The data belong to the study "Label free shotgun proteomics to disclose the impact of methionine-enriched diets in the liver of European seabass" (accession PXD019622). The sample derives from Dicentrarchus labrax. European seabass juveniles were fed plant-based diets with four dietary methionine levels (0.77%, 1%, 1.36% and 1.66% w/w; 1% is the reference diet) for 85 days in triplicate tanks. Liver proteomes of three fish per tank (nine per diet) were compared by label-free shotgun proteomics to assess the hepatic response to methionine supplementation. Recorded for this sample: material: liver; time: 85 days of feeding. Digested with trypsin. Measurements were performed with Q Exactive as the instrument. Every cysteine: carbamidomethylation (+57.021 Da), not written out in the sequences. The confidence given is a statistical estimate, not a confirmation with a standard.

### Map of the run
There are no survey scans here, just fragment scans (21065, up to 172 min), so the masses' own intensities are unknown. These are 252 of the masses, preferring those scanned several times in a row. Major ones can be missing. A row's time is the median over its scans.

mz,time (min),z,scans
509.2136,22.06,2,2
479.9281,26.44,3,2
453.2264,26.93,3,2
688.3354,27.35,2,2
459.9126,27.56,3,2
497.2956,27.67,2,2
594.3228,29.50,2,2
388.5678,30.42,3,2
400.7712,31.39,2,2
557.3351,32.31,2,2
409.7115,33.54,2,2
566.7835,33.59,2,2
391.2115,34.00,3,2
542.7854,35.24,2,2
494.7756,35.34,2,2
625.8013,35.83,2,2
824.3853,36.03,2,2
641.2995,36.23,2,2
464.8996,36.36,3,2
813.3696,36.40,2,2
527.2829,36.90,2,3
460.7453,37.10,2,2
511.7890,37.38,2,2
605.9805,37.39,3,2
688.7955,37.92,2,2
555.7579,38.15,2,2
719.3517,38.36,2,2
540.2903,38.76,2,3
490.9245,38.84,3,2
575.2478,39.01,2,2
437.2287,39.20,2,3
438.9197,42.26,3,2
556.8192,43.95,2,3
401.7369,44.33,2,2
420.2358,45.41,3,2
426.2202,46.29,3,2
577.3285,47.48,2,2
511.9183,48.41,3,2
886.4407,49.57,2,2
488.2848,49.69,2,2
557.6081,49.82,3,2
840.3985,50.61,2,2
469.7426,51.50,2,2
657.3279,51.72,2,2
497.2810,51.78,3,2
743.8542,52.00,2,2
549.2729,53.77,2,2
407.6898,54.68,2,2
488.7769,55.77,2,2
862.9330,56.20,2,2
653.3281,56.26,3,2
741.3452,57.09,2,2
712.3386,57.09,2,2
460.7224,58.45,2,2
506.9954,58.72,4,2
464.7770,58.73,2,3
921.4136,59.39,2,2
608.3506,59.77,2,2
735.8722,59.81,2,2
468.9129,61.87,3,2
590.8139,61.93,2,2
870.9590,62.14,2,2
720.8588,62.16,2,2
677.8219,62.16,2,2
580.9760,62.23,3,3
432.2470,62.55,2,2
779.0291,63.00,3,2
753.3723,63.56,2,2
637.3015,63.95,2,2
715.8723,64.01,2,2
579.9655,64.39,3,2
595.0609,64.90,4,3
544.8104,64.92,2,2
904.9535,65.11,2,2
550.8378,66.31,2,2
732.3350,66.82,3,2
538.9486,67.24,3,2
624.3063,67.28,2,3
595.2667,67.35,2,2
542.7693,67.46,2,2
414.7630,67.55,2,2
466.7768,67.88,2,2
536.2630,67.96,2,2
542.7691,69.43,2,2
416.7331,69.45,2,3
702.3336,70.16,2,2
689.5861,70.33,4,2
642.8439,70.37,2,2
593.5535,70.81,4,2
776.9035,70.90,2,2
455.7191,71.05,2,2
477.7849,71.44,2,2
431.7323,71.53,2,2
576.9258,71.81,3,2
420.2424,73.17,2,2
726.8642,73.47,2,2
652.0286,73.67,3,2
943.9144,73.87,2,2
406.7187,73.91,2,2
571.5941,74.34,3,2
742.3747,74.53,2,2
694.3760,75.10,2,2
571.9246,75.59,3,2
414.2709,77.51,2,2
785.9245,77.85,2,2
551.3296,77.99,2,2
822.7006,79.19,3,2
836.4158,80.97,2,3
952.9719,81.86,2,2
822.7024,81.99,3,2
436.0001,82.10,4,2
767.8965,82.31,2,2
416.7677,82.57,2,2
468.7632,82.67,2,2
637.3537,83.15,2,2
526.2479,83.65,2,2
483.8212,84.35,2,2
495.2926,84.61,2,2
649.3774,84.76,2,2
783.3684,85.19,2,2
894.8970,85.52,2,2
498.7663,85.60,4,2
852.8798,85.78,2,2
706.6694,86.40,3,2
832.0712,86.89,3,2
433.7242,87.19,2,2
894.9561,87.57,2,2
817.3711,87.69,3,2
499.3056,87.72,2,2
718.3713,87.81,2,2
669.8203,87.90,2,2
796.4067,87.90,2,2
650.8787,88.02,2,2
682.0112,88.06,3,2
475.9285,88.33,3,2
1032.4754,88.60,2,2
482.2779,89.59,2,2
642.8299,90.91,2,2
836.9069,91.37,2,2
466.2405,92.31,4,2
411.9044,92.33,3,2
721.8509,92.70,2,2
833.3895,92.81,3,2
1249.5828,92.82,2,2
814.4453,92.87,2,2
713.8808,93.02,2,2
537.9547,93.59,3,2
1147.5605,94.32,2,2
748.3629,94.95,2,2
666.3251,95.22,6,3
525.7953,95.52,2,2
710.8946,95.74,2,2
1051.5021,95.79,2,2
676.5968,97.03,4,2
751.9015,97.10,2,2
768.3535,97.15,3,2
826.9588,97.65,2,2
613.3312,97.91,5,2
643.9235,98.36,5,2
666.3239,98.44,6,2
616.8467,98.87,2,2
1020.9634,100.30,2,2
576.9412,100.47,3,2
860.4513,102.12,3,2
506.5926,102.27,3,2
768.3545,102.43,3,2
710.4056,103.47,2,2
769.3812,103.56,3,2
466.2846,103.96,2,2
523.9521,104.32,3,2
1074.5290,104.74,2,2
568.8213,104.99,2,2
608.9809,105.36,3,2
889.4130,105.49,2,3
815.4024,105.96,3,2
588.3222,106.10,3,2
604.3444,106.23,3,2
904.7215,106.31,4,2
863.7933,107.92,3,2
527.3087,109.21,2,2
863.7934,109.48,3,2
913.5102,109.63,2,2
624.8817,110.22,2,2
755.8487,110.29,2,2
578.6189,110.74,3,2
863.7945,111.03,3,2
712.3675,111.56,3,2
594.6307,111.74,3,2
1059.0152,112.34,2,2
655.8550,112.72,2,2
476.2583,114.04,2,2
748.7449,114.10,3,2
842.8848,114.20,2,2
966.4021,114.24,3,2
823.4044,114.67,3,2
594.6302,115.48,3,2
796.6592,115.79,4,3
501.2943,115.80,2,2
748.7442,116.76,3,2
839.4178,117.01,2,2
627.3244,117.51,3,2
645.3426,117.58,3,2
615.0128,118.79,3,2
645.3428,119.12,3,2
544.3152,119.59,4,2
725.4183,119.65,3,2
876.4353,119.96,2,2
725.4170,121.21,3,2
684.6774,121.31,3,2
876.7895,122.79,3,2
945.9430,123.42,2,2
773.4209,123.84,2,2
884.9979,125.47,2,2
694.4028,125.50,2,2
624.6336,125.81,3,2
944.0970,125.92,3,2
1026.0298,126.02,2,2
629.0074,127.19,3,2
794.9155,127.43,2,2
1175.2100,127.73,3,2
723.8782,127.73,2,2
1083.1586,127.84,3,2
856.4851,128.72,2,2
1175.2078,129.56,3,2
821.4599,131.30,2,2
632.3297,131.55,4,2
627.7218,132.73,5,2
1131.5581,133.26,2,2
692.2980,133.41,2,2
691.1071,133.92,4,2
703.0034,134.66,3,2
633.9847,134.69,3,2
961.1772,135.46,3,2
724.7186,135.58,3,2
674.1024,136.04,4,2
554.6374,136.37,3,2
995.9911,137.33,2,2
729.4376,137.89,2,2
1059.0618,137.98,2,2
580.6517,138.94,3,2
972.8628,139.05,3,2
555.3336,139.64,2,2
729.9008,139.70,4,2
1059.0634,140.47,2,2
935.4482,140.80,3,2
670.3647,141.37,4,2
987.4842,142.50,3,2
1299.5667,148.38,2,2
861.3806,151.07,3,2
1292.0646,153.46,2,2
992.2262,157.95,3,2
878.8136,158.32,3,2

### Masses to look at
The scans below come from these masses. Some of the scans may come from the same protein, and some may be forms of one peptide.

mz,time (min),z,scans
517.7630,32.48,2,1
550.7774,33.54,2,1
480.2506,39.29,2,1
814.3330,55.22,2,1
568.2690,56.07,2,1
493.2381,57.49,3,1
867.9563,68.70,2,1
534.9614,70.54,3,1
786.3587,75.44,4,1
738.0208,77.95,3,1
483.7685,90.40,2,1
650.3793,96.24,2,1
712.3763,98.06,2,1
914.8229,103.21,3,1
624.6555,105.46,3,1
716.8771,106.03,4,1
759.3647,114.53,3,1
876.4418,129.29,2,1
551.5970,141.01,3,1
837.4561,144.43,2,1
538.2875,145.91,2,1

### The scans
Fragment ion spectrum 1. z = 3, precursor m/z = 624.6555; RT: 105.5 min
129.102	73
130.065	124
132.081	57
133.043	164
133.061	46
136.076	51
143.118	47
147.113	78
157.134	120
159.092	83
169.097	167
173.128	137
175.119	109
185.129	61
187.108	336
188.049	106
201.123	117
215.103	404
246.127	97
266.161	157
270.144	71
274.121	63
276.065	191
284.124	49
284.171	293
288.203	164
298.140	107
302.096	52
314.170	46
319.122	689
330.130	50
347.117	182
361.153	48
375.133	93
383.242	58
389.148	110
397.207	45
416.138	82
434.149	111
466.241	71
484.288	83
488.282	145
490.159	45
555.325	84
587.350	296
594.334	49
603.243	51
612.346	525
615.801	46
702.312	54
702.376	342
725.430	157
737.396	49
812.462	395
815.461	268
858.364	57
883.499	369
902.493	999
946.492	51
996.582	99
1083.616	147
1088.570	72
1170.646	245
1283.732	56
Peptide matches: {"VDVDCLSSLASLGATVHK": "99%"}
Protein: Adenylosuccinate lyase (adsl, A0A8P4KE20)
Marked peaks: 129.102 -> y(1)-H2O | 133.043 -> imm. C(cam) | 147.113 -> y(1) | 187.108 -> a(2) | 215.103 -> b(2) | 266.161 -> y(2)-H2O | 284.171 -> y(2) | 314.170 -> b(3) | 330.130 -> int(DVD) | 361.153 -> int(CLS) | 375.133 -> int(VDC) | 383.242 -> y(3) | 389.148 -> int(DCL) | 484.288 -> y(4) | 490.159 -> int(DVDC) | 555.325 -> y(5) | 594.334 -> y(6)-H2O | 612.346 -> y(6) | 702.312 -> b(6) | 725.430 -> y(7) | 812.462 -> y(8) | 858.364 -> b(8)-H2O | 883.499 -> y(9) | 996.582 -> y(10) | 1083.616 -> y(11) | 1170.646 -> y(12) | 1283.732 -> y(13)

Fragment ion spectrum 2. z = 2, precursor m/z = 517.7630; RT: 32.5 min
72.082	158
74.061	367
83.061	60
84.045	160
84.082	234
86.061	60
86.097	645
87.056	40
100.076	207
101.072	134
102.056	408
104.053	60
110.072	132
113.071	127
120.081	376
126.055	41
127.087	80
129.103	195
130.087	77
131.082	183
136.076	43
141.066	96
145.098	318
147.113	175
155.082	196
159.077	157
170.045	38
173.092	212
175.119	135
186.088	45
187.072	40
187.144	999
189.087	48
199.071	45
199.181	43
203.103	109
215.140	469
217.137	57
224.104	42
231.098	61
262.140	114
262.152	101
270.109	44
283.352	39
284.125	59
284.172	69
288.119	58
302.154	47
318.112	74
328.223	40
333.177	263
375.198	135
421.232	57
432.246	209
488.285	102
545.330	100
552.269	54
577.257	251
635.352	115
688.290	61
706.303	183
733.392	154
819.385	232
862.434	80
Peptide matches: {"ATEGMIVADK": "99%"}
Protein: proteasome endopeptidase complex (A0A8C4EYI3)
Marked peaks: 72.082 -> imm. V | 74.061 -> imm. T | 84.045 -> imm. E-H2O | 84.082 -> imm. K-NH3 | 86.097 -> imm. L/I | 102.056 -> imm. E | 104.053 -> imm. M | 129.103 -> y(1)-H2O | 130.087 -> y(1)-NH3 | 145.098 -> a(2) | 147.113 -> y(1) | 155.082 -> b(2)-H2O | 173.092 -> b(2) | 262.140 -> y(2) | 270.109 -> int(TEG-H2O) | 284.125 -> b(3)-H2O | 288.119 -> int(TEG) | 302.154 -> int(GMI) | 318.112 -> int(EGM) | 333.177 -> y(3) | 432.246 -> y(4) | 545.330 -> y(5) | 733.392 -> y(7) | 862.434 -> y(8)

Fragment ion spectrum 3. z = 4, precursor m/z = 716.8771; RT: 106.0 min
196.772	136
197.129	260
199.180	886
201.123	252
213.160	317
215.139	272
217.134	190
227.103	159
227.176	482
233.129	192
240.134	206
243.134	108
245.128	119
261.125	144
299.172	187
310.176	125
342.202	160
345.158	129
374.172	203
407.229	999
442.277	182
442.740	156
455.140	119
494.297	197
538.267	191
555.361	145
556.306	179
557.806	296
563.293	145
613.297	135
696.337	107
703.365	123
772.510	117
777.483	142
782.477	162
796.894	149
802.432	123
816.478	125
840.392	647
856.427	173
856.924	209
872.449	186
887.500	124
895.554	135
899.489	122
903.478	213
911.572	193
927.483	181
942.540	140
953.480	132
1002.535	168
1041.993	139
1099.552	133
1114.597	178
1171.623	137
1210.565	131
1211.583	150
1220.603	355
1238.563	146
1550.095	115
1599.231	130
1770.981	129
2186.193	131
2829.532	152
Peptide matches: {"LLANLKEIEEPFEKEQIGSSAMPYK": "90%"}
Protein: Adenylosuccinate lyase (adsl, A0A8P4KE20)
Marked peaks: 199.180 -> a(2) | 227.176 -> b(2) | 261.125 -> y(4)-NH3 2+ | 299.172 -> int(LAN) | 310.176 -> y(2) | 374.172 -> int(EPF) | 407.229 -> y(3) | 538.267 -> y(4) | 696.337 -> y(6) | 782.477 -> b(7) | 840.392 -> y(8) | 856.427 -> y(15) 2+ | 856.924 -> y(15) 2+ 13C | 895.554 -> b(8) | 953.480 -> y(9) | 1041.993 -> y(18) 2+ | 1210.565 -> y(11) | 1220.603 -> b(22)-H2O 2+

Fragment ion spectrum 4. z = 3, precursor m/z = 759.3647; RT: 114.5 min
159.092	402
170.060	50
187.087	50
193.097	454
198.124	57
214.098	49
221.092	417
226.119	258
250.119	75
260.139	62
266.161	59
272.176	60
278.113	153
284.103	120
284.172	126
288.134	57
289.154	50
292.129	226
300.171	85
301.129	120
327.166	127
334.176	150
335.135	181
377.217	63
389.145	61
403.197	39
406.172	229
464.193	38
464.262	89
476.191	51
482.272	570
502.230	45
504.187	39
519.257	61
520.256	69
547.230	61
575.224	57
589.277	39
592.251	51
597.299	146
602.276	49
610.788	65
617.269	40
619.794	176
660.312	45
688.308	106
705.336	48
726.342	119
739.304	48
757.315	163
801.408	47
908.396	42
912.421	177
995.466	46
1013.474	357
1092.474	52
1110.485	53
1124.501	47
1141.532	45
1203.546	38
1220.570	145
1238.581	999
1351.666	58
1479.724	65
Peptide matches: {"GYIWNYGAIPQTWEDPTHK": "99%"}
Protein: inorganic diphosphatase (ppa1b, A0A8C4EID5)
Marked peaks: 159.092 -> imm. W | 193.097 -> a(2) | 198.124 -> int(PQ-CO) | 221.092 -> b(2) | 226.119 -> int(PQ) | 250.119 -> int(NY-CO) | 260.139 -> int(TW-CO) | 266.161 -> y(2)-H2O | 272.176 -> int(IW-CO) | 278.113 -> int(NY) | 284.172 -> y(2) | 288.134 -> int(TW) | 292.129 -> int(YGA) | 300.171 -> int(IW) | 301.129 -> int(WN) | 327.166 -> int(PQT) | 334.176 -> b(3) | 335.135 -> int(NYG) | 406.172 -> int(NYGA) | 464.193 -> int(WNY) | 464.262 -> y(4)-H2O | 482.272 -> y(4) | 520.256 -> b(4) | 597.299 -> y(5) | 610.788 -> y(10)-H2O 2+ | 617.269 -> b(5)-NH3 | 619.794 -> y(10) 2+ | 726.342 -> y(6) | 757.315 -> int(PQTWED) | 908.396 -> b(8)-NH3 | 912.421 -> y(7) | 995.466 -> y(8)-H2O | 1013.474 -> y(8) | 1124.501 -> y(9)-NH3 | 1141.532 -> y(9) | 1220.570 -> y(10)-H2O | 1238.581 -> y(10) | 1351.666 -> y(11) | 1479.724 -> y(13)

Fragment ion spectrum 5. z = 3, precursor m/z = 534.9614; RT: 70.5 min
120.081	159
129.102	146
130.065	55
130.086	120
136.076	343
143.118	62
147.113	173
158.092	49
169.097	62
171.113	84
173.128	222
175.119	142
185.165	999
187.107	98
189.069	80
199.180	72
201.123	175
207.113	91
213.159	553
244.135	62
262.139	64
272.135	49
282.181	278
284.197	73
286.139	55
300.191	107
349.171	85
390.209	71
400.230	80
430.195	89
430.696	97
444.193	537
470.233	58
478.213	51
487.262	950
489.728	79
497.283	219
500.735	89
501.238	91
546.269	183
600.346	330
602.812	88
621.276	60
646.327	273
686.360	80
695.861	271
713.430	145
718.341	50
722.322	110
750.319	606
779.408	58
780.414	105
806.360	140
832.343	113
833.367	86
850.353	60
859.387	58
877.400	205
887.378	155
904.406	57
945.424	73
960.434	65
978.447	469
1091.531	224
Peptide matches: {"VLVSLLTAGRDESDK": "99%"}
Protein: Annexin (anxa4, A0A8P4KQ98)
Marked peaks: 129.102 -> y(1)-H2O | 130.086 -> y(1)-NH3 | 147.113 -> y(1) | 185.165 -> a(2) | 213.159 -> b(2) | 262.139 -> y(2) | 282.181 -> int(LVS-H2O) | 300.191 -> int(LVS) | 349.171 -> y(3) | 430.195 -> y(8)-H2O 2+ | 430.696 -> y(8)-H2O 2+ 13C | 478.213 -> y(4) | 489.728 -> y(9) 2+ | 546.269 -> y(10) 2+ | 602.812 -> y(11) 2+ | 646.327 -> y(12) 2+ | 695.861 -> y(13) 2+ | 806.360 -> y(7) | 859.387 -> y(8)-H2O | 877.400 -> y(8) | 960.434 -> y(9)-H2O | 978.447 -> y(9) | 1091.531 -> y(10)

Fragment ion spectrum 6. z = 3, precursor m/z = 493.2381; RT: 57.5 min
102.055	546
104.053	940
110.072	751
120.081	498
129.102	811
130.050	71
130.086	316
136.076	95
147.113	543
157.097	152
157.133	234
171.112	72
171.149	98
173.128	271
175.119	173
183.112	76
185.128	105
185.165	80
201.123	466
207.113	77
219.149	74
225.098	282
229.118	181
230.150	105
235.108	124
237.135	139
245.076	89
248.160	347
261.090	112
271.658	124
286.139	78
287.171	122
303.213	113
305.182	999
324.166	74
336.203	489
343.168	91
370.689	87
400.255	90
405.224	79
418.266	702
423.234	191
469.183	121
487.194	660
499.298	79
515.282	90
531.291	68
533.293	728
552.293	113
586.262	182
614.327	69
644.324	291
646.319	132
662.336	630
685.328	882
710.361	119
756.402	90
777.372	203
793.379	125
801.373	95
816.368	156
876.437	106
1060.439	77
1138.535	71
Peptide matches: {"VVHSFDMEDIGTK": "99%"}
Protein: Zgc:110843 (zgc:110843, A0A8P4K967)
Marked peaks: 102.055 -> imm. E | 104.053 -> imm. M | 110.072 -> imm. H | 120.081 -> imm. F | 129.102 -> y(1)-H2O | 130.086 -> y(1)-NH3 | 147.113 -> y(1) | 171.112 -> int(IG) | 171.149 -> a(2) | 201.123 -> y(4)-NH3 2+ | 207.113 -> int(SF-CO) | 225.098 -> int(HS) | 229.118 -> int(DI) | 230.150 -> y(2)-H2O | 235.108 -> int(SF) | 237.135 -> int(VH) | 245.076 -> int(ED) | 248.160 -> y(2) | 261.090 -> int(ME) | 286.139 -> int(DIG) | 287.171 -> y(3)-H2O | 305.182 -> y(3) | 324.166 -> int(VHS) | 336.203 -> b(3) | 343.168 -> b(6) 2+ | 400.255 -> y(4)-H2O | 405.224 -> b(4)-H2O | 418.266 -> y(4) | 423.234 -> b(4) | 487.194 -> int(HSFD) | 515.282 -> y(5)-H2O | 533.293 -> y(5) | 552.293 -> b(5)-H2O | 644.324 -> y(6)-H2O | 662.336 -> y(6) | 685.328 -> b(6) | 793.379 -> y(7) | 816.368 -> b(7) | 1060.439 -> b(9)

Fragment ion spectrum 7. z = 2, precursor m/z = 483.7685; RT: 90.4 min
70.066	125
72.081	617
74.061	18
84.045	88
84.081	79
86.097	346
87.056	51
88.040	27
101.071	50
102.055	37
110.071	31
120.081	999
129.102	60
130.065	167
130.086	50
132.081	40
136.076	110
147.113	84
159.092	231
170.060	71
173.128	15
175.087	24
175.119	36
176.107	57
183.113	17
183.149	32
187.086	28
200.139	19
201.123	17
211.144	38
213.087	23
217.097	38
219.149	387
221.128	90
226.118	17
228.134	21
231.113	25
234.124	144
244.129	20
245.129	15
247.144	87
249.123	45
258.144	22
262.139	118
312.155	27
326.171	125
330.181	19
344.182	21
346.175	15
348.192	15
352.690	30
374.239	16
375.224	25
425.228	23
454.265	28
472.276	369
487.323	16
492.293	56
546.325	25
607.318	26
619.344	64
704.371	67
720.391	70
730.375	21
Peptide matches: {"VFTFPLDK": "99%"}
Protein: Pentraxin family member (LOC127373085, A0A8C4HUZ1)
Marked peaks: 70.066 -> imm. P | 72.081 -> imm. V | 74.061 -> imm. T | 84.081 -> imm. K-NH3 | 86.097 -> imm. L/I | 88.040 -> imm. D | 120.081 -> imm. F | 129.102 -> y(1)-H2O | 130.086 -> y(1)-NH3 | 147.113 -> y(1) | 183.149 -> int(PL-CO) | 211.144 -> int(PL) | 219.149 -> a(2) | 221.128 -> int(FT-CO) | 231.113 -> int(FT-H2O) | 244.129 -> y(2)-H2O | 245.129 -> int(FP) | 247.144 -> b(2) | 249.123 -> int(FT) | 262.139 -> y(2) | 326.171 -> int(PLD) | 330.181 -> b(3)-H2O | 346.175 -> int(TFP) | 348.192 -> b(3) | 375.224 -> y(3) | 425.228 -> y(7)-H2O 2+ | 454.265 -> y(4)-H2O | 472.276 -> y(4) | 619.344 -> y(5) | 720.391 -> y(6)

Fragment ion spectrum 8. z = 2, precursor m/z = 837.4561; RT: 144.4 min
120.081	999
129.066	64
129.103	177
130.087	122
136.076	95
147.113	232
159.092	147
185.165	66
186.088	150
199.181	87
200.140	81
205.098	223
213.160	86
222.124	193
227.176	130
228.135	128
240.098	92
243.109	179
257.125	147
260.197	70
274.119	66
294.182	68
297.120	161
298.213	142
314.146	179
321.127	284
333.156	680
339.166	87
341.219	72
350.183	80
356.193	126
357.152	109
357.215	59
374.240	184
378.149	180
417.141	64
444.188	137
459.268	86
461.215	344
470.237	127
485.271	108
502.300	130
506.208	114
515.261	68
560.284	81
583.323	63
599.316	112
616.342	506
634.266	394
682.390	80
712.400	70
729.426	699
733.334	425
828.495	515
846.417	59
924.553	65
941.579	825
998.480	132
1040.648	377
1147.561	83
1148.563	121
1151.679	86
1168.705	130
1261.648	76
Peptide matches: {"(+42.01)-MFGQQVLVLNQNIK": "99%"}
Protein: T-complex protein 1 subunit gamma (cct3, A0A8P4GF24)
Marked peaks: 120.081 -> imm. F | 129.103 -> y(1)-H2O | 130.087 -> y(1)-NH3 | 147.113 -> y(1) | 185.165 -> int(VL-CO) | 186.088 -> int(GQ) | 200.140 -> int(QV-CO) | 205.098 -> int(FG) | 213.160 -> int(VL) | 228.135 -> int(QV) | 243.109 -> int(NQ) | 257.125 -> int(QQ) | 260.197 -> y(2) | 314.146 -> int(GQQ) | 321.127 -> b(2) | 333.156 -> int(FGQ) | 341.219 -> int(QVL) | 356.193 -> int(QQV) | 357.152 -> int(NQN) | 357.215 -> y(3)-NH3 | 374.240 -> y(3) | 378.149 -> b(3) | 461.215 -> int(FGQQ) | 470.237 -> int(LNQN) | 485.271 -> y(4)-NH3 | 502.300 -> y(4) | 506.208 -> b(4) | 599.316 -> y(5)-NH3 | 616.342 -> y(5) | 634.266 -> b(5) | 712.400 -> y(6)-NH3 | 729.426 -> y(6) | 733.334 -> b(6) | 828.495 -> y(7) | 846.417 -> b(7) | 924.553 -> y(8)-NH3 | 941.579 -> y(8) | 1040.648 -> y(9) | 1151.679 -> y(10)-NH3 | 1168.705 -> y(10)

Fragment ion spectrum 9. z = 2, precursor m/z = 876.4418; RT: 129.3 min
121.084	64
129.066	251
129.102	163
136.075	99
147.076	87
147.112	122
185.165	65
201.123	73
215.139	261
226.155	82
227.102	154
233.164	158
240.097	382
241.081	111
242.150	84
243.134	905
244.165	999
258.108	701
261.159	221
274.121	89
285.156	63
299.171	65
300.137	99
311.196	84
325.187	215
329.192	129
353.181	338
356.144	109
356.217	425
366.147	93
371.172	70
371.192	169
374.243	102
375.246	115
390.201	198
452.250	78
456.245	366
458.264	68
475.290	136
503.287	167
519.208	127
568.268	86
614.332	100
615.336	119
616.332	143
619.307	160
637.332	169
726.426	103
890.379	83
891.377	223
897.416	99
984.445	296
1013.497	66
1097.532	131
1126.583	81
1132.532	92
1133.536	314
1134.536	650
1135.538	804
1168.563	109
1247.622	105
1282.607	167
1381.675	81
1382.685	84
Peptide matches: {"EQIVNAISMFYPDPK": "99%"}
Protein: Carboxylesterase 2b (ces2b, A0A8P4GEB0)
Marked peaks: 129.102 -> y(1)-H2O | 136.075 -> imm. Y | 147.112 -> y(1) | 226.155 -> y(2)-H2O | 240.097 -> b(2)-H2O | 241.081 -> b(2)-NH3 | 244.165 -> y(2) | 258.108 -> b(2) | 285.156 -> int(VNA) | 299.171 -> int(NAI) | 353.181 -> b(3)-H2O | 366.147 -> int(SMF) | 371.192 -> b(3) | 452.250 -> b(4)-H2O | 456.245 -> y(4) | 619.307 -> y(5) | 637.332 -> b(6)-H2O | 897.416 -> y(7) | 984.445 -> y(8) | 1097.532 -> y(9) | 1168.563 -> y(10) | 1282.607 -> y(11) | 1381.675 -> y(12) | 1382.685 -> y(12) 13C

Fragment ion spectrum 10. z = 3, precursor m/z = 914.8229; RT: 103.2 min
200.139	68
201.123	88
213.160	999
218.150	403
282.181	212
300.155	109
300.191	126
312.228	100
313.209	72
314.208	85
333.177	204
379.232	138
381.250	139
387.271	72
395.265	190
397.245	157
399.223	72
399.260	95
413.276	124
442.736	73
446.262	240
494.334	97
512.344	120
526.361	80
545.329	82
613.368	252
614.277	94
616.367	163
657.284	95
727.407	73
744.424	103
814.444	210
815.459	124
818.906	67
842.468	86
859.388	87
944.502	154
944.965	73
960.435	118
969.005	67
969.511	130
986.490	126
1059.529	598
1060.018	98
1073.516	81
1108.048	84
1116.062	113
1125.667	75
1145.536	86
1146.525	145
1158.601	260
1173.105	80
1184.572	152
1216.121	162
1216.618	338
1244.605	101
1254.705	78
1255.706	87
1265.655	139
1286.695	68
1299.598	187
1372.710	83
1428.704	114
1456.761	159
Compared with scan 5, this peptide measures about 1139.58 Da heavier. The peaks in common include scan 5's b(2). Moved by the same mass, divided by the ion's charge: that scan's y(1) to 1286.695 (y(12) here), y(10) 2+ to 1116.062 (y(21) 2+ here), y(12) 2+ to 1216.121 (y(23) 2+ here), y(13) 2+ to 1265.655 (y(24) 2+ here).
Peptide matches: {"VLVSLLTAGRDESDKVDEAQAVLDAK": "99%"}
Protein: Annexin (anxa4, A0A8P4KQ98)
Marked peaks: 200.139 -> y(2)-H2O | 201.123 -> y(2)-NH3 | 213.160 -> b(2) | 218.150 -> y(2) | 282.181 -> int(LVS-H2O) | 300.155 -> int(LDA) | 300.191 -> int(LVS) | 312.228 -> b(3) | 314.208 -> int(SLL) | 333.177 -> y(3) | 381.250 -> b(4)-H2O | 399.223 -> int(AVLD) | 399.260 -> b(4) | 413.276 -> int(LVSL) | 446.262 -> y(4) | 494.334 -> b(5)-H2O | 512.344 -> b(5) | 545.329 -> y(5) | 616.367 -> y(6) | 744.424 -> y(7) | 815.459 -> y(8) | 842.468 -> b(16) 2+ | 944.502 -> y(9) | 944.965 -> y(17) 2+ | 1059.529 -> y(10) | 1116.062 -> y(21) 2+ | 1125.667 -> b(11) | 1158.601 -> y(11) | 1216.121 -> y(23) 2+ | 1216.618 -> y(23) 2+ 13C | 1254.705 -> b(12) | 1255.706 -> b(12) 13C | 1265.655 -> y(24) 2+ | 1286.695 -> y(12) | 1456.761 -> b(14)

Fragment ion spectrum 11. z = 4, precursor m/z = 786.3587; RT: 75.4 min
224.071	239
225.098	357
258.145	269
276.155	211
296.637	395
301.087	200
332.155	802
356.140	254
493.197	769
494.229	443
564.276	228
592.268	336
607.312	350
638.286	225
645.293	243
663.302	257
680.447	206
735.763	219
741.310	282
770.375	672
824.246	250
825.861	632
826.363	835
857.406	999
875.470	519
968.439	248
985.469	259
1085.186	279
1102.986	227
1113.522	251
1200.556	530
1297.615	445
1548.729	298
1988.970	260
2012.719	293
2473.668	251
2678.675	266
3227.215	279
Peptide matches: {"HSMHVAMADEAYHIGPPPSQQSYLSMEK via the M+1 peak": "99%"}
Protein: Methylcrotonoyl-CoA carboxylase subunit alpha, mitochondrial (mccc1, A0A8C4HRE8)
Marked peaks: 225.098 -> b(2) | 258.145 -> y(2)-H2O | 276.155 -> y(2) | 296.637 -> b(5) 2+ | 332.155 -> b(6) 2+ | 356.140 -> b(3) | 493.197 -> b(4) | 494.229 -> y(4) | 592.268 -> b(5) | 607.312 -> y(5) | 645.293 -> b(6)-H2O | 663.302 -> b(6) | 770.375 -> y(6) | 825.861 -> b(15) 2+ | 826.363 -> b(15) 2+ 13C | 857.406 -> y(7) | 968.439 -> y(8)-NH3 | 985.469 -> y(8) | 1113.522 -> y(9) | 1200.556 -> y(10) | 1297.615 -> y(11) | 1548.729 -> y(14)

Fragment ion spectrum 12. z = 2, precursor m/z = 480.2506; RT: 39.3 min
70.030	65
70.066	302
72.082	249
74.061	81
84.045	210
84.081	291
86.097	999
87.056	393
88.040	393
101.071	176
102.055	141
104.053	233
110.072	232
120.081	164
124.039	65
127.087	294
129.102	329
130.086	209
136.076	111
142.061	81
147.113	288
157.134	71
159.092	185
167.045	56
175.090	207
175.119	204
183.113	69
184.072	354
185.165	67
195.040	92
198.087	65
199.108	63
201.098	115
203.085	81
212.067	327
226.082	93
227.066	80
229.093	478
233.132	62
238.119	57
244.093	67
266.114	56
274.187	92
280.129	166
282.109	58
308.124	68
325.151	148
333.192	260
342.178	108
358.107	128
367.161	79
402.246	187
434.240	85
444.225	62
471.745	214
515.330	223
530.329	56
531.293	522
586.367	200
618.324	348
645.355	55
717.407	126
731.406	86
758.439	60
Peptide matches: {"NNLSPTWK": "99%"}
Protein: Cpne1 protein (CPNE1, E6ZGF6)
Marked peaks: 70.066 -> imm. P | 74.061 -> imm. T | 84.081 -> imm. K-NH3 | 86.097 -> imm. L/I | 87.056 -> a(1) | 129.102 -> y(1)-H2O | 130.086 -> y(1)-NH3 | 147.113 -> y(1) | 159.092 -> imm. W | 199.108 -> int(PT) | 201.098 -> a(2) | 212.067 -> b(2)-NH3 | 229.093 -> b(2) | 325.151 -> b(3)-NH3 | 333.192 -> y(2) | 342.178 -> b(3) | 434.240 -> y(3) | 531.293 -> y(4) | 618.324 -> y(5) | 731.406 -> y(6)

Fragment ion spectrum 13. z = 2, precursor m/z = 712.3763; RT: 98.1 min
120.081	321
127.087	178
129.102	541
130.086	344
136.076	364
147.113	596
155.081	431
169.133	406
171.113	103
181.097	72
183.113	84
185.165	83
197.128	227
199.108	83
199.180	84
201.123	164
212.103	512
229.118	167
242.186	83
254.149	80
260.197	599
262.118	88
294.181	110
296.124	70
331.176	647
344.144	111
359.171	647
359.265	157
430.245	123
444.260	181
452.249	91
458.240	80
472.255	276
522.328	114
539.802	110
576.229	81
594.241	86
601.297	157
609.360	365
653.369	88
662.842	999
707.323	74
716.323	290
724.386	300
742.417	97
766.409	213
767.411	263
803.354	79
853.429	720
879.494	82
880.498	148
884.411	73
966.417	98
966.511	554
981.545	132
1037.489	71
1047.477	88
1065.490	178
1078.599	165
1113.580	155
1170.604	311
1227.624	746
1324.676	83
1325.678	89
Peptide matches: {"VPGGFIEDSYVLK": "99%"}
Protein: T-complex protein 1 subunit gamma (cct3, A0A8P4GF24)
Marked peaks: 120.081 -> imm. F | 127.087 -> int(PG-CO) | 129.102 -> y(1)-H2O | 130.086 -> y(1)-NH3 | 136.076 -> imm. Y | 147.113 -> y(1) | 155.081 -> int(PG) | 169.133 -> a(2) | 197.128 -> b(2) | 212.103 -> int(PGG) | 242.186 -> y(2)-H2O | 254.149 -> b(3) | 260.197 -> y(2) | 262.118 -> int(GGF) | 359.171 -> int(PGGF) | 359.265 -> y(3) | 430.245 -> a(5) | 458.240 -> b(5) | 472.255 -> int(PGGFI) | 522.328 -> y(4) | 601.297 -> int(PGGFIE) | 609.360 -> y(5) | 662.842 -> y(12) 2+ | 724.386 -> y(6) | 853.429 -> y(7) | 884.411 -> b(9)-H2O | 966.511 -> y(8) | 1037.489 -> a(10) | 1047.477 -> b(10)-H2O | 1065.490 -> b(10) | 1113.580 -> y(9) | 1170.604 -> y(10) | 1227.624 -> y(11) | 1324.676 -> y(12) | 1325.678 -> y(12) 13C

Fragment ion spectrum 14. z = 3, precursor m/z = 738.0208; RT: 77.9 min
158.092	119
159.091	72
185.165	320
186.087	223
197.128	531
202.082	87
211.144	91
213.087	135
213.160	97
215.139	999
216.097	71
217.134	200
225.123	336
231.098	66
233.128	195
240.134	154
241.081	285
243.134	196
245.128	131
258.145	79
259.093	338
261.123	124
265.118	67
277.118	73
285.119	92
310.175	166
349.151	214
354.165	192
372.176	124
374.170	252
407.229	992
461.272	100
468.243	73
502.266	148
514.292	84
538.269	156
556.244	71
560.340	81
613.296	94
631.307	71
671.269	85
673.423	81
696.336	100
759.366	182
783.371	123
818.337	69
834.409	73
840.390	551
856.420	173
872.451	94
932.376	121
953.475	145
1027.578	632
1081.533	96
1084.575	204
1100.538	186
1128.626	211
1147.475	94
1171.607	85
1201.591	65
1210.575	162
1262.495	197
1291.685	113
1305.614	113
Compared with scan 3, this peptide measures about 652.44 Da lighter. Recurring here: scan 3's y(2), y(3), y(4), y(6), y(8), y(9), y(11) and y(15) 2+.
Peptide matches: {"EIEEPFEKEQIGSSAMPYK": "99%"}
Protein: Adenylosuccinate lyase (adsl, A0A8P4KE20)
Marked peaks: 215.139 -> a(2) | 225.123 -> b(2)-H2O | 240.134 -> int(IGS-H2O) | 243.134 -> b(2) | 258.145 -> int(IGS) | 261.123 -> y(4)-NH3 2+ | 310.175 -> y(2) | 354.165 -> b(3)-H2O | 372.176 -> b(3) | 374.170 -> int(EPF) | 407.229 -> y(3) | 502.266 -> int(PFEK) | 538.269 -> y(4) | 631.307 -> int(PFEKE) | 696.336 -> y(6) | 759.366 -> int(PFEKEQ) | 783.371 -> y(7) | 840.390 -> y(8) | 856.420 -> y(15) 2+ | 953.475 -> y(9) | 1081.533 -> y(10) | 1210.575 -> y(11)
Probable second peptide in the scan: LVDSQNFDDYMK, charge 2, m/z 737.83; its peaks: 213.160 -> b(2) | 556.244 -> y(4) | 671.269 -> y(5) | 818.337 -> y(6) | 932.376 -> y(7) | 1147.475 -> y(9) | 1262.495 -> y(10)

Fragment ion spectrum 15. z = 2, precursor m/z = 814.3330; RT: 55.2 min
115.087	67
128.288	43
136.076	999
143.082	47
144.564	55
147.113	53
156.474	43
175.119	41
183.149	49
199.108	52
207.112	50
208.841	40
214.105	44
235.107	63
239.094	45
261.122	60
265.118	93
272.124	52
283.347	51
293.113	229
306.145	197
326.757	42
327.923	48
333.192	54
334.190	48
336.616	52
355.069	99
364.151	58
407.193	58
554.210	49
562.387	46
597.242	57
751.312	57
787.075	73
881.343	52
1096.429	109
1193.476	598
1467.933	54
Peptide matches: {"AAYEPTDEECEWK": "99%"}
Protein: Nucleosome assembly protein 1-like 1 (nap1l1, A0A8C4DS60)
Marked peaks: 115.087 -> a(2) | 136.076 -> imm. Y | 143.082 -> b(2) | 147.113 -> y(1) | 199.108 -> int(PT) | 207.112 -> int(AY-CO) | 235.107 -> int(AY) | 265.118 -> int(YE-CO) | 293.113 -> int(YE) | 306.145 -> b(3) | 333.192 -> y(2) | 364.151 -> int(AYE) | 597.242 -> y(9) 2+ | 751.312 -> y(5) | 1096.429 -> y(8) | 1193.476 -> y(9)

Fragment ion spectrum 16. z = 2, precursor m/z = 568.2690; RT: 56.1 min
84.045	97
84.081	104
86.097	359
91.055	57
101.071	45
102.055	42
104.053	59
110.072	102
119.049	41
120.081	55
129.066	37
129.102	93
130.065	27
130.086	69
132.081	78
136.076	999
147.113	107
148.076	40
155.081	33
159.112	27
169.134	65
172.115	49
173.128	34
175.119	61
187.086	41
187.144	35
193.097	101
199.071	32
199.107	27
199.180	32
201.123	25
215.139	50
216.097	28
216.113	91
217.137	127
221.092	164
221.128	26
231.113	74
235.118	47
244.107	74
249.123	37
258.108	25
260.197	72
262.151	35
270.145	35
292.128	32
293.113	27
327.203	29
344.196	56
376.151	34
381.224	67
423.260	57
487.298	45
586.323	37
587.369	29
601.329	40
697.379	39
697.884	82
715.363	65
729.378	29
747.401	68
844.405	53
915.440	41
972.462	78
Peptide matches: {"YGAEEYYLK": "99%"}
Protein: Carboxylesterase 2b (ces2b, A0A8P4GEB0)
Marked peaks: 84.045 -> imm. E-H2O | 84.081 -> imm. K-NH3 | 86.097 -> imm. L/I | 101.071 -> int(GA-CO) | 102.055 -> imm. E | 129.066 -> int(GA) | 129.102 -> y(1)-H2O | 130.086 -> y(1)-NH3 | 136.076 -> imm. Y | 147.113 -> y(1) | 193.097 -> a(2) | 221.092 -> b(2) | 258.108 -> int(GAE) | 260.197 -> y(2) | 292.128 -> b(3) | 293.113 -> int(EY) | 423.260 -> y(3) | 586.323 -> y(4) | 715.363 -> y(5) | 844.405 -> y(6) | 915.440 -> y(7) | 972.462 -> y(8)

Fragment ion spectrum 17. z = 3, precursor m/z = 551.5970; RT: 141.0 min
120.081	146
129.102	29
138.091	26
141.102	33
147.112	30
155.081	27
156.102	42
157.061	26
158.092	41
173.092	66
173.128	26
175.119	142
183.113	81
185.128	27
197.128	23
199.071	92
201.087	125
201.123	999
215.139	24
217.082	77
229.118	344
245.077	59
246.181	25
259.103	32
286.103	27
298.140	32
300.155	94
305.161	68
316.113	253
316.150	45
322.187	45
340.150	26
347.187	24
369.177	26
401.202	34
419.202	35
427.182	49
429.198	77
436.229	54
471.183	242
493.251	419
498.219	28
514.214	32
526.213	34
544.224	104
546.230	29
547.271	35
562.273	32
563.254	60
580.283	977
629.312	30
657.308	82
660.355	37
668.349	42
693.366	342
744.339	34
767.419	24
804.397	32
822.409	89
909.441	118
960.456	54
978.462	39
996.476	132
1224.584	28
Peptide matches: {"DLAEDLSSELSGNFR": "99%"}
Protein: Annexin (anxa4, A0A8P4KQ98)
Marked peaks: 120.081 -> imm. F | 158.092 -> y(1)-NH3 | 173.092 -> int(AE-CO) | 175.119 -> y(1) | 185.128 -> int(LA) | 199.071 -> int(SE-H2O) | 201.087 -> int(AE) | 201.123 -> a(2) | 217.082 -> int(SE) | 229.118 -> b(2) | 245.077 -> int(ED) | 259.103 -> int(SGN) | 298.140 -> int(DLS-H2O) | 300.155 -> b(3) | 305.161 -> y(2)-NH3 | 316.113 -> int(AED) | 316.150 -> int(DLS) | 322.187 -> y(2) | 347.187 -> y(6) 2+ | 401.202 -> a(4) | 419.202 -> y(3)-NH3 | 429.198 -> b(4) | 436.229 -> y(3) | 493.251 -> y(4) | 526.213 -> b(5)-H2O | 544.224 -> b(5) | 562.273 -> y(5)-H2O | 563.254 -> y(5)-NH3 | 580.283 -> y(5) | 629.312 -> a(6) | 657.308 -> b(6) | 693.366 -> y(6) | 744.339 -> b(7) | 804.397 -> y(7)-H2O | 822.409 -> y(7) | 909.441 -> y(8) | 978.462 -> y(9)-H2O | 996.476 -> y(9) | 1224.584 -> y(11)

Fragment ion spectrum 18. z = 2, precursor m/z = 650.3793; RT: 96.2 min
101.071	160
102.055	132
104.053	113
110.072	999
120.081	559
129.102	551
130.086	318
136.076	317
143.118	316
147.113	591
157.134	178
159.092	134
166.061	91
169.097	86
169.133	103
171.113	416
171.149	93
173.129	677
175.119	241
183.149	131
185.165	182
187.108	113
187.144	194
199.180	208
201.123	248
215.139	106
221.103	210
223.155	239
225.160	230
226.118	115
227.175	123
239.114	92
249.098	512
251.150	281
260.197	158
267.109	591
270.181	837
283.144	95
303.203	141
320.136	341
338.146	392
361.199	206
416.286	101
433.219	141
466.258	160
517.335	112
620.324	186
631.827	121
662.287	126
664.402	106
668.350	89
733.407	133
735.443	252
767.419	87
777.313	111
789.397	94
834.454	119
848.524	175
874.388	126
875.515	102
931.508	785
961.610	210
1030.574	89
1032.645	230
Peptide matches: {"GLVVPTLGTDSLK": "99%"}
Protein: Bridge-like lipid transfer protein family member 3B (bltp3b, A0A8C4IVL5)
Marked peaks: 129.102 -> y(1)-H2O | 130.086 -> y(1)-NH3 | 143.118 -> a(2) | 147.113 -> y(1) | 171.113 -> b(2) | 260.197 -> y(2) | 270.181 -> b(3) | 466.258 -> y(9) 2+ | 620.324 -> y(6) | 733.407 -> y(7) | 834.454 -> y(8) | 931.508 -> y(9) | 1030.574 -> y(10)
Probable second peptide in the scan: EHALLAFTLGVK, charge 2, m/z 649.88; its peaks: 267.109 -> b(2) | 303.203 -> y(3) | 338.146 -> b(3) | 416.286 -> y(4) | 517.335 -> y(5) | 664.402 -> y(6) | 735.443 -> y(7) | 848.524 -> y(8) | 961.610 -> y(9) | 1032.645 -> y(10)

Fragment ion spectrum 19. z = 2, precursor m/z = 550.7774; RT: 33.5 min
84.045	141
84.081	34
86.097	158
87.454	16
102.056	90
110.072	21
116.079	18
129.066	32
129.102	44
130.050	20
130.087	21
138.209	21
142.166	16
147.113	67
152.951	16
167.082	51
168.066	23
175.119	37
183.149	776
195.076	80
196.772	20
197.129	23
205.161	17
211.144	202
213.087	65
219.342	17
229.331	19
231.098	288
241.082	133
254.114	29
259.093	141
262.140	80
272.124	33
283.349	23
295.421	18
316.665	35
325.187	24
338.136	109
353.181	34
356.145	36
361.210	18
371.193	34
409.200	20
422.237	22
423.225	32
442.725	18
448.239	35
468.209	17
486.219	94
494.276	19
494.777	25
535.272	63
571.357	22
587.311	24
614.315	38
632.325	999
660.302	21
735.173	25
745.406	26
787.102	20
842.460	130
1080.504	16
Peptide matches: {"EEPIPSSVDK": "99%"}
Protein: inorganic diphosphatase (ppa1b, A0A8C4EID5)
Marked peaks: 84.045 -> imm. E-H2O | 84.081 -> imm. K-NH3 | 86.097 -> imm. L/I | 102.056 -> a(1) | 129.102 -> y(1)-H2O | 130.087 -> y(1)-NH3 | 147.113 -> y(1) | 183.149 -> int(PI-CO) | 211.144 -> int(PI) | 231.098 -> a(2) | 241.082 -> b(2)-H2O | 254.114 -> int(PSS-H2O) | 259.093 -> b(2) | 262.140 -> y(2) | 272.124 -> int(PSS) | 316.665 -> y(6) 2+ | 338.136 -> b(3)-H2O | 356.145 -> b(3) | 361.210 -> y(3) | 371.193 -> int(PSSV) | 448.239 -> y(4) | 486.219 -> int(PSSVD) | 535.272 -> y(5) | 614.315 -> y(6)-H2O | 632.325 -> y(6) | 745.406 -> y(7) | 842.460 -> y(8)

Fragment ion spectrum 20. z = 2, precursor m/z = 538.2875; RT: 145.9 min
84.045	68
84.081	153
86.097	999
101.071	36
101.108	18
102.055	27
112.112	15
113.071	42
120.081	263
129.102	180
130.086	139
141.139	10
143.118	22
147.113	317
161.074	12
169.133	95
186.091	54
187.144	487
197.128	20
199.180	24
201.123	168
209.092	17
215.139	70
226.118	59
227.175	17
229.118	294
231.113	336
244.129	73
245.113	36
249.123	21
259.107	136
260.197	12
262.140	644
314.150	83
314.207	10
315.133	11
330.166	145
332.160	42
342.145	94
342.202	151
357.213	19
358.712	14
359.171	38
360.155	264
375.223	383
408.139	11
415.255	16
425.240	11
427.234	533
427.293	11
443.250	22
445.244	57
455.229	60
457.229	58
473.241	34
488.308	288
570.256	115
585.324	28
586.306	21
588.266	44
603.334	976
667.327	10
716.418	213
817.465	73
Peptide matches: {"(-17.03)-QFTIDLLDK": "99%"}
Protein: Carboxylesterase 2b (ces2b, A0A8P4GEB0)
Marked peaks: 84.045 -> a(1) | 84.081 -> imm. K-NH3 | 86.097 -> imm. L/I | 101.071 -> imm. Q | 101.108 -> imm. K | 120.081 -> imm. F | 129.102 -> y(1)-H2O | 130.086 -> y(1)-NH3 | 147.113 -> y(1) | 187.144 -> int(TI-CO) | 197.128 -> int(TI-H2O) | 199.180 -> int(LL-CO) | 201.123 -> int(ID-CO) | 215.139 -> int(TI) | 227.175 -> int(LL) | 229.118 -> int(ID) | 231.113 -> a(2) | 244.129 -> y(2)-H2O | 245.113 -> y(2)-NH3 | 249.123 -> int(FT) | 259.107 -> b(2) | 262.140 -> y(2) | 330.166 -> int(TID) | 332.160 -> a(3) | 342.145 -> b(3)-H2O | 342.202 -> int(IDL) | 357.213 -> y(3)-H2O | 358.712 -> y(6) 2+ | 360.155 -> b(3) | 375.223 -> y(3) | 443.250 -> int(TIDL) | 445.244 -> a(4) | 455.229 -> b(4)-H2O | 457.229 -> int(DLLD) | 473.241 -> b(4) | 488.308 -> y(4) | 570.256 -> b(5)-H2O | 585.324 -> y(5)-H2O | 586.306 -> y(5)-NH3 | 588.266 -> b(5) | 603.334 -> y(5) | 716.418 -> y(6) | 817.465 -> y(7)

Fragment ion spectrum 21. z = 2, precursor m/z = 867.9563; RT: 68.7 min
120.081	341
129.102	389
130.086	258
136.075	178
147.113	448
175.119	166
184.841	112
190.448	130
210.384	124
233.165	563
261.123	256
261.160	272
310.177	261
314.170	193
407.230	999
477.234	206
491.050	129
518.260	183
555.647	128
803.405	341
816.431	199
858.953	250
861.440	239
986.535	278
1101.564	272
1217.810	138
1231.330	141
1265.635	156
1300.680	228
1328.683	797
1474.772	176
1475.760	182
Peptide matches: {"FLSEEVRPQLEPYK": "90%"}
Protein: Adenylosuccinate lyase (adsl, A0A8P4KE20)
Marked peaks: 120.081 -> imm. F | 129.102 -> y(1)-H2O | 130.086 -> y(1)-NH3 | 136.075 -> imm. Y | 147.113 -> y(1) | 233.165 -> a(2) | 261.123 -> int(PY) | 261.160 -> b(2) | 310.177 -> y(2) | 407.230 -> y(3) | 477.234 -> b(4) | 518.260 -> y(4)-H2O | 858.953 -> p-H2O 2+ | 861.440 -> b(7) | 1328.683 -> b(11)

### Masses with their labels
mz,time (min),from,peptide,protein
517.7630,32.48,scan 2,ATEGMIVADK,proteasome endopeptidase complex (A0A8C4EYI3)
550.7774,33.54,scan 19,EEPIPSSVDK,ppa1b
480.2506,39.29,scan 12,NNLSPTWK,CPNE1
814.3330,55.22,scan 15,AAYEPTDEECEWK,nap1l1
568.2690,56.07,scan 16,YGAEEYYLK,ces2b
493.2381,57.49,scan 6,VVHSFDMEDIGTK,Zgc:110843 (A0A8P4K967)
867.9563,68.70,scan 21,FLSEEVRPQLEPYK,adsl
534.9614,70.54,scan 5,VLVSLLTAGRDESDK,anxa4
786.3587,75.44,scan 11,HSMHVAMADEAYHIGPPPSQQSYLSMEK via the M+1 peak,mccc1
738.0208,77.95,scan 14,EIEEPFEKEQIGSSAMPYK,adsl
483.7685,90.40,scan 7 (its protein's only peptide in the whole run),VFTFPLDK,Pentraxin family member (A0A8C4HUZ1) (rests on one peptide)
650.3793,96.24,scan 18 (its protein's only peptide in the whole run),GLVVPTLGTDSLK,bltp3b (rests on one peptide)
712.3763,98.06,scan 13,VPGGFIEDSYVLK,cct3
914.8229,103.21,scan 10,VLVSLLTAGRDESDKVDEAQAVLDAK,anxa4
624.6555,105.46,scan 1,VDVDCLSSLASLGATVHK,adsl
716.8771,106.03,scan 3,LLANLKEIEEPFEKEQIGSSAMPYK,adsl
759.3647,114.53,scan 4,GYIWNYGAIPQTWEDPTHK,ppa1b
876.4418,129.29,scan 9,EQIVNAISMFYPDPK,ces2b
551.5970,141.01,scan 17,DLAEDLSSELSGNFR,anxa4
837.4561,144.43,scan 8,(+42.01)-MFGQQVLVLNQNIK,cct3
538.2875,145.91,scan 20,(-17.03)-QFTIDLLDK,ces2b

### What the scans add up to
- Scans 1, 3, 14 and 21: 4 peptides of Adenylosuccinate lyase (adsl, A0A8P4KE20). These scans cover residues 272-289, 296-320 and 485-498 of its 509 residues.
- Scans 4 and 19: 2 peptides of inorganic diphosphatase (ppa1b, A0A8C4EID5). These scans cover residues 90-108 and 275-284 of its 291 residues.
- Scans 5, 10 and 17: 3 peptides of Annexin (anxa4, A0A8P4KQ98). These scans cover residues 65-79 and 153-178 of its 320 residues.
- Scans 8 and 13: 2 peptides of T-complex protein 1 subunit gamma (cct3, A0A8P4GF24). These scans cover residues 1-14 and 203-215 of its 540 residues.
- Scans 9, 16 and 20: 3 peptides of Carboxylesterase 2b (ces2b, A0A8P4GEB0). These scans cover residues 96-104, 363-377 and 1042-1050 of its 1088 residues.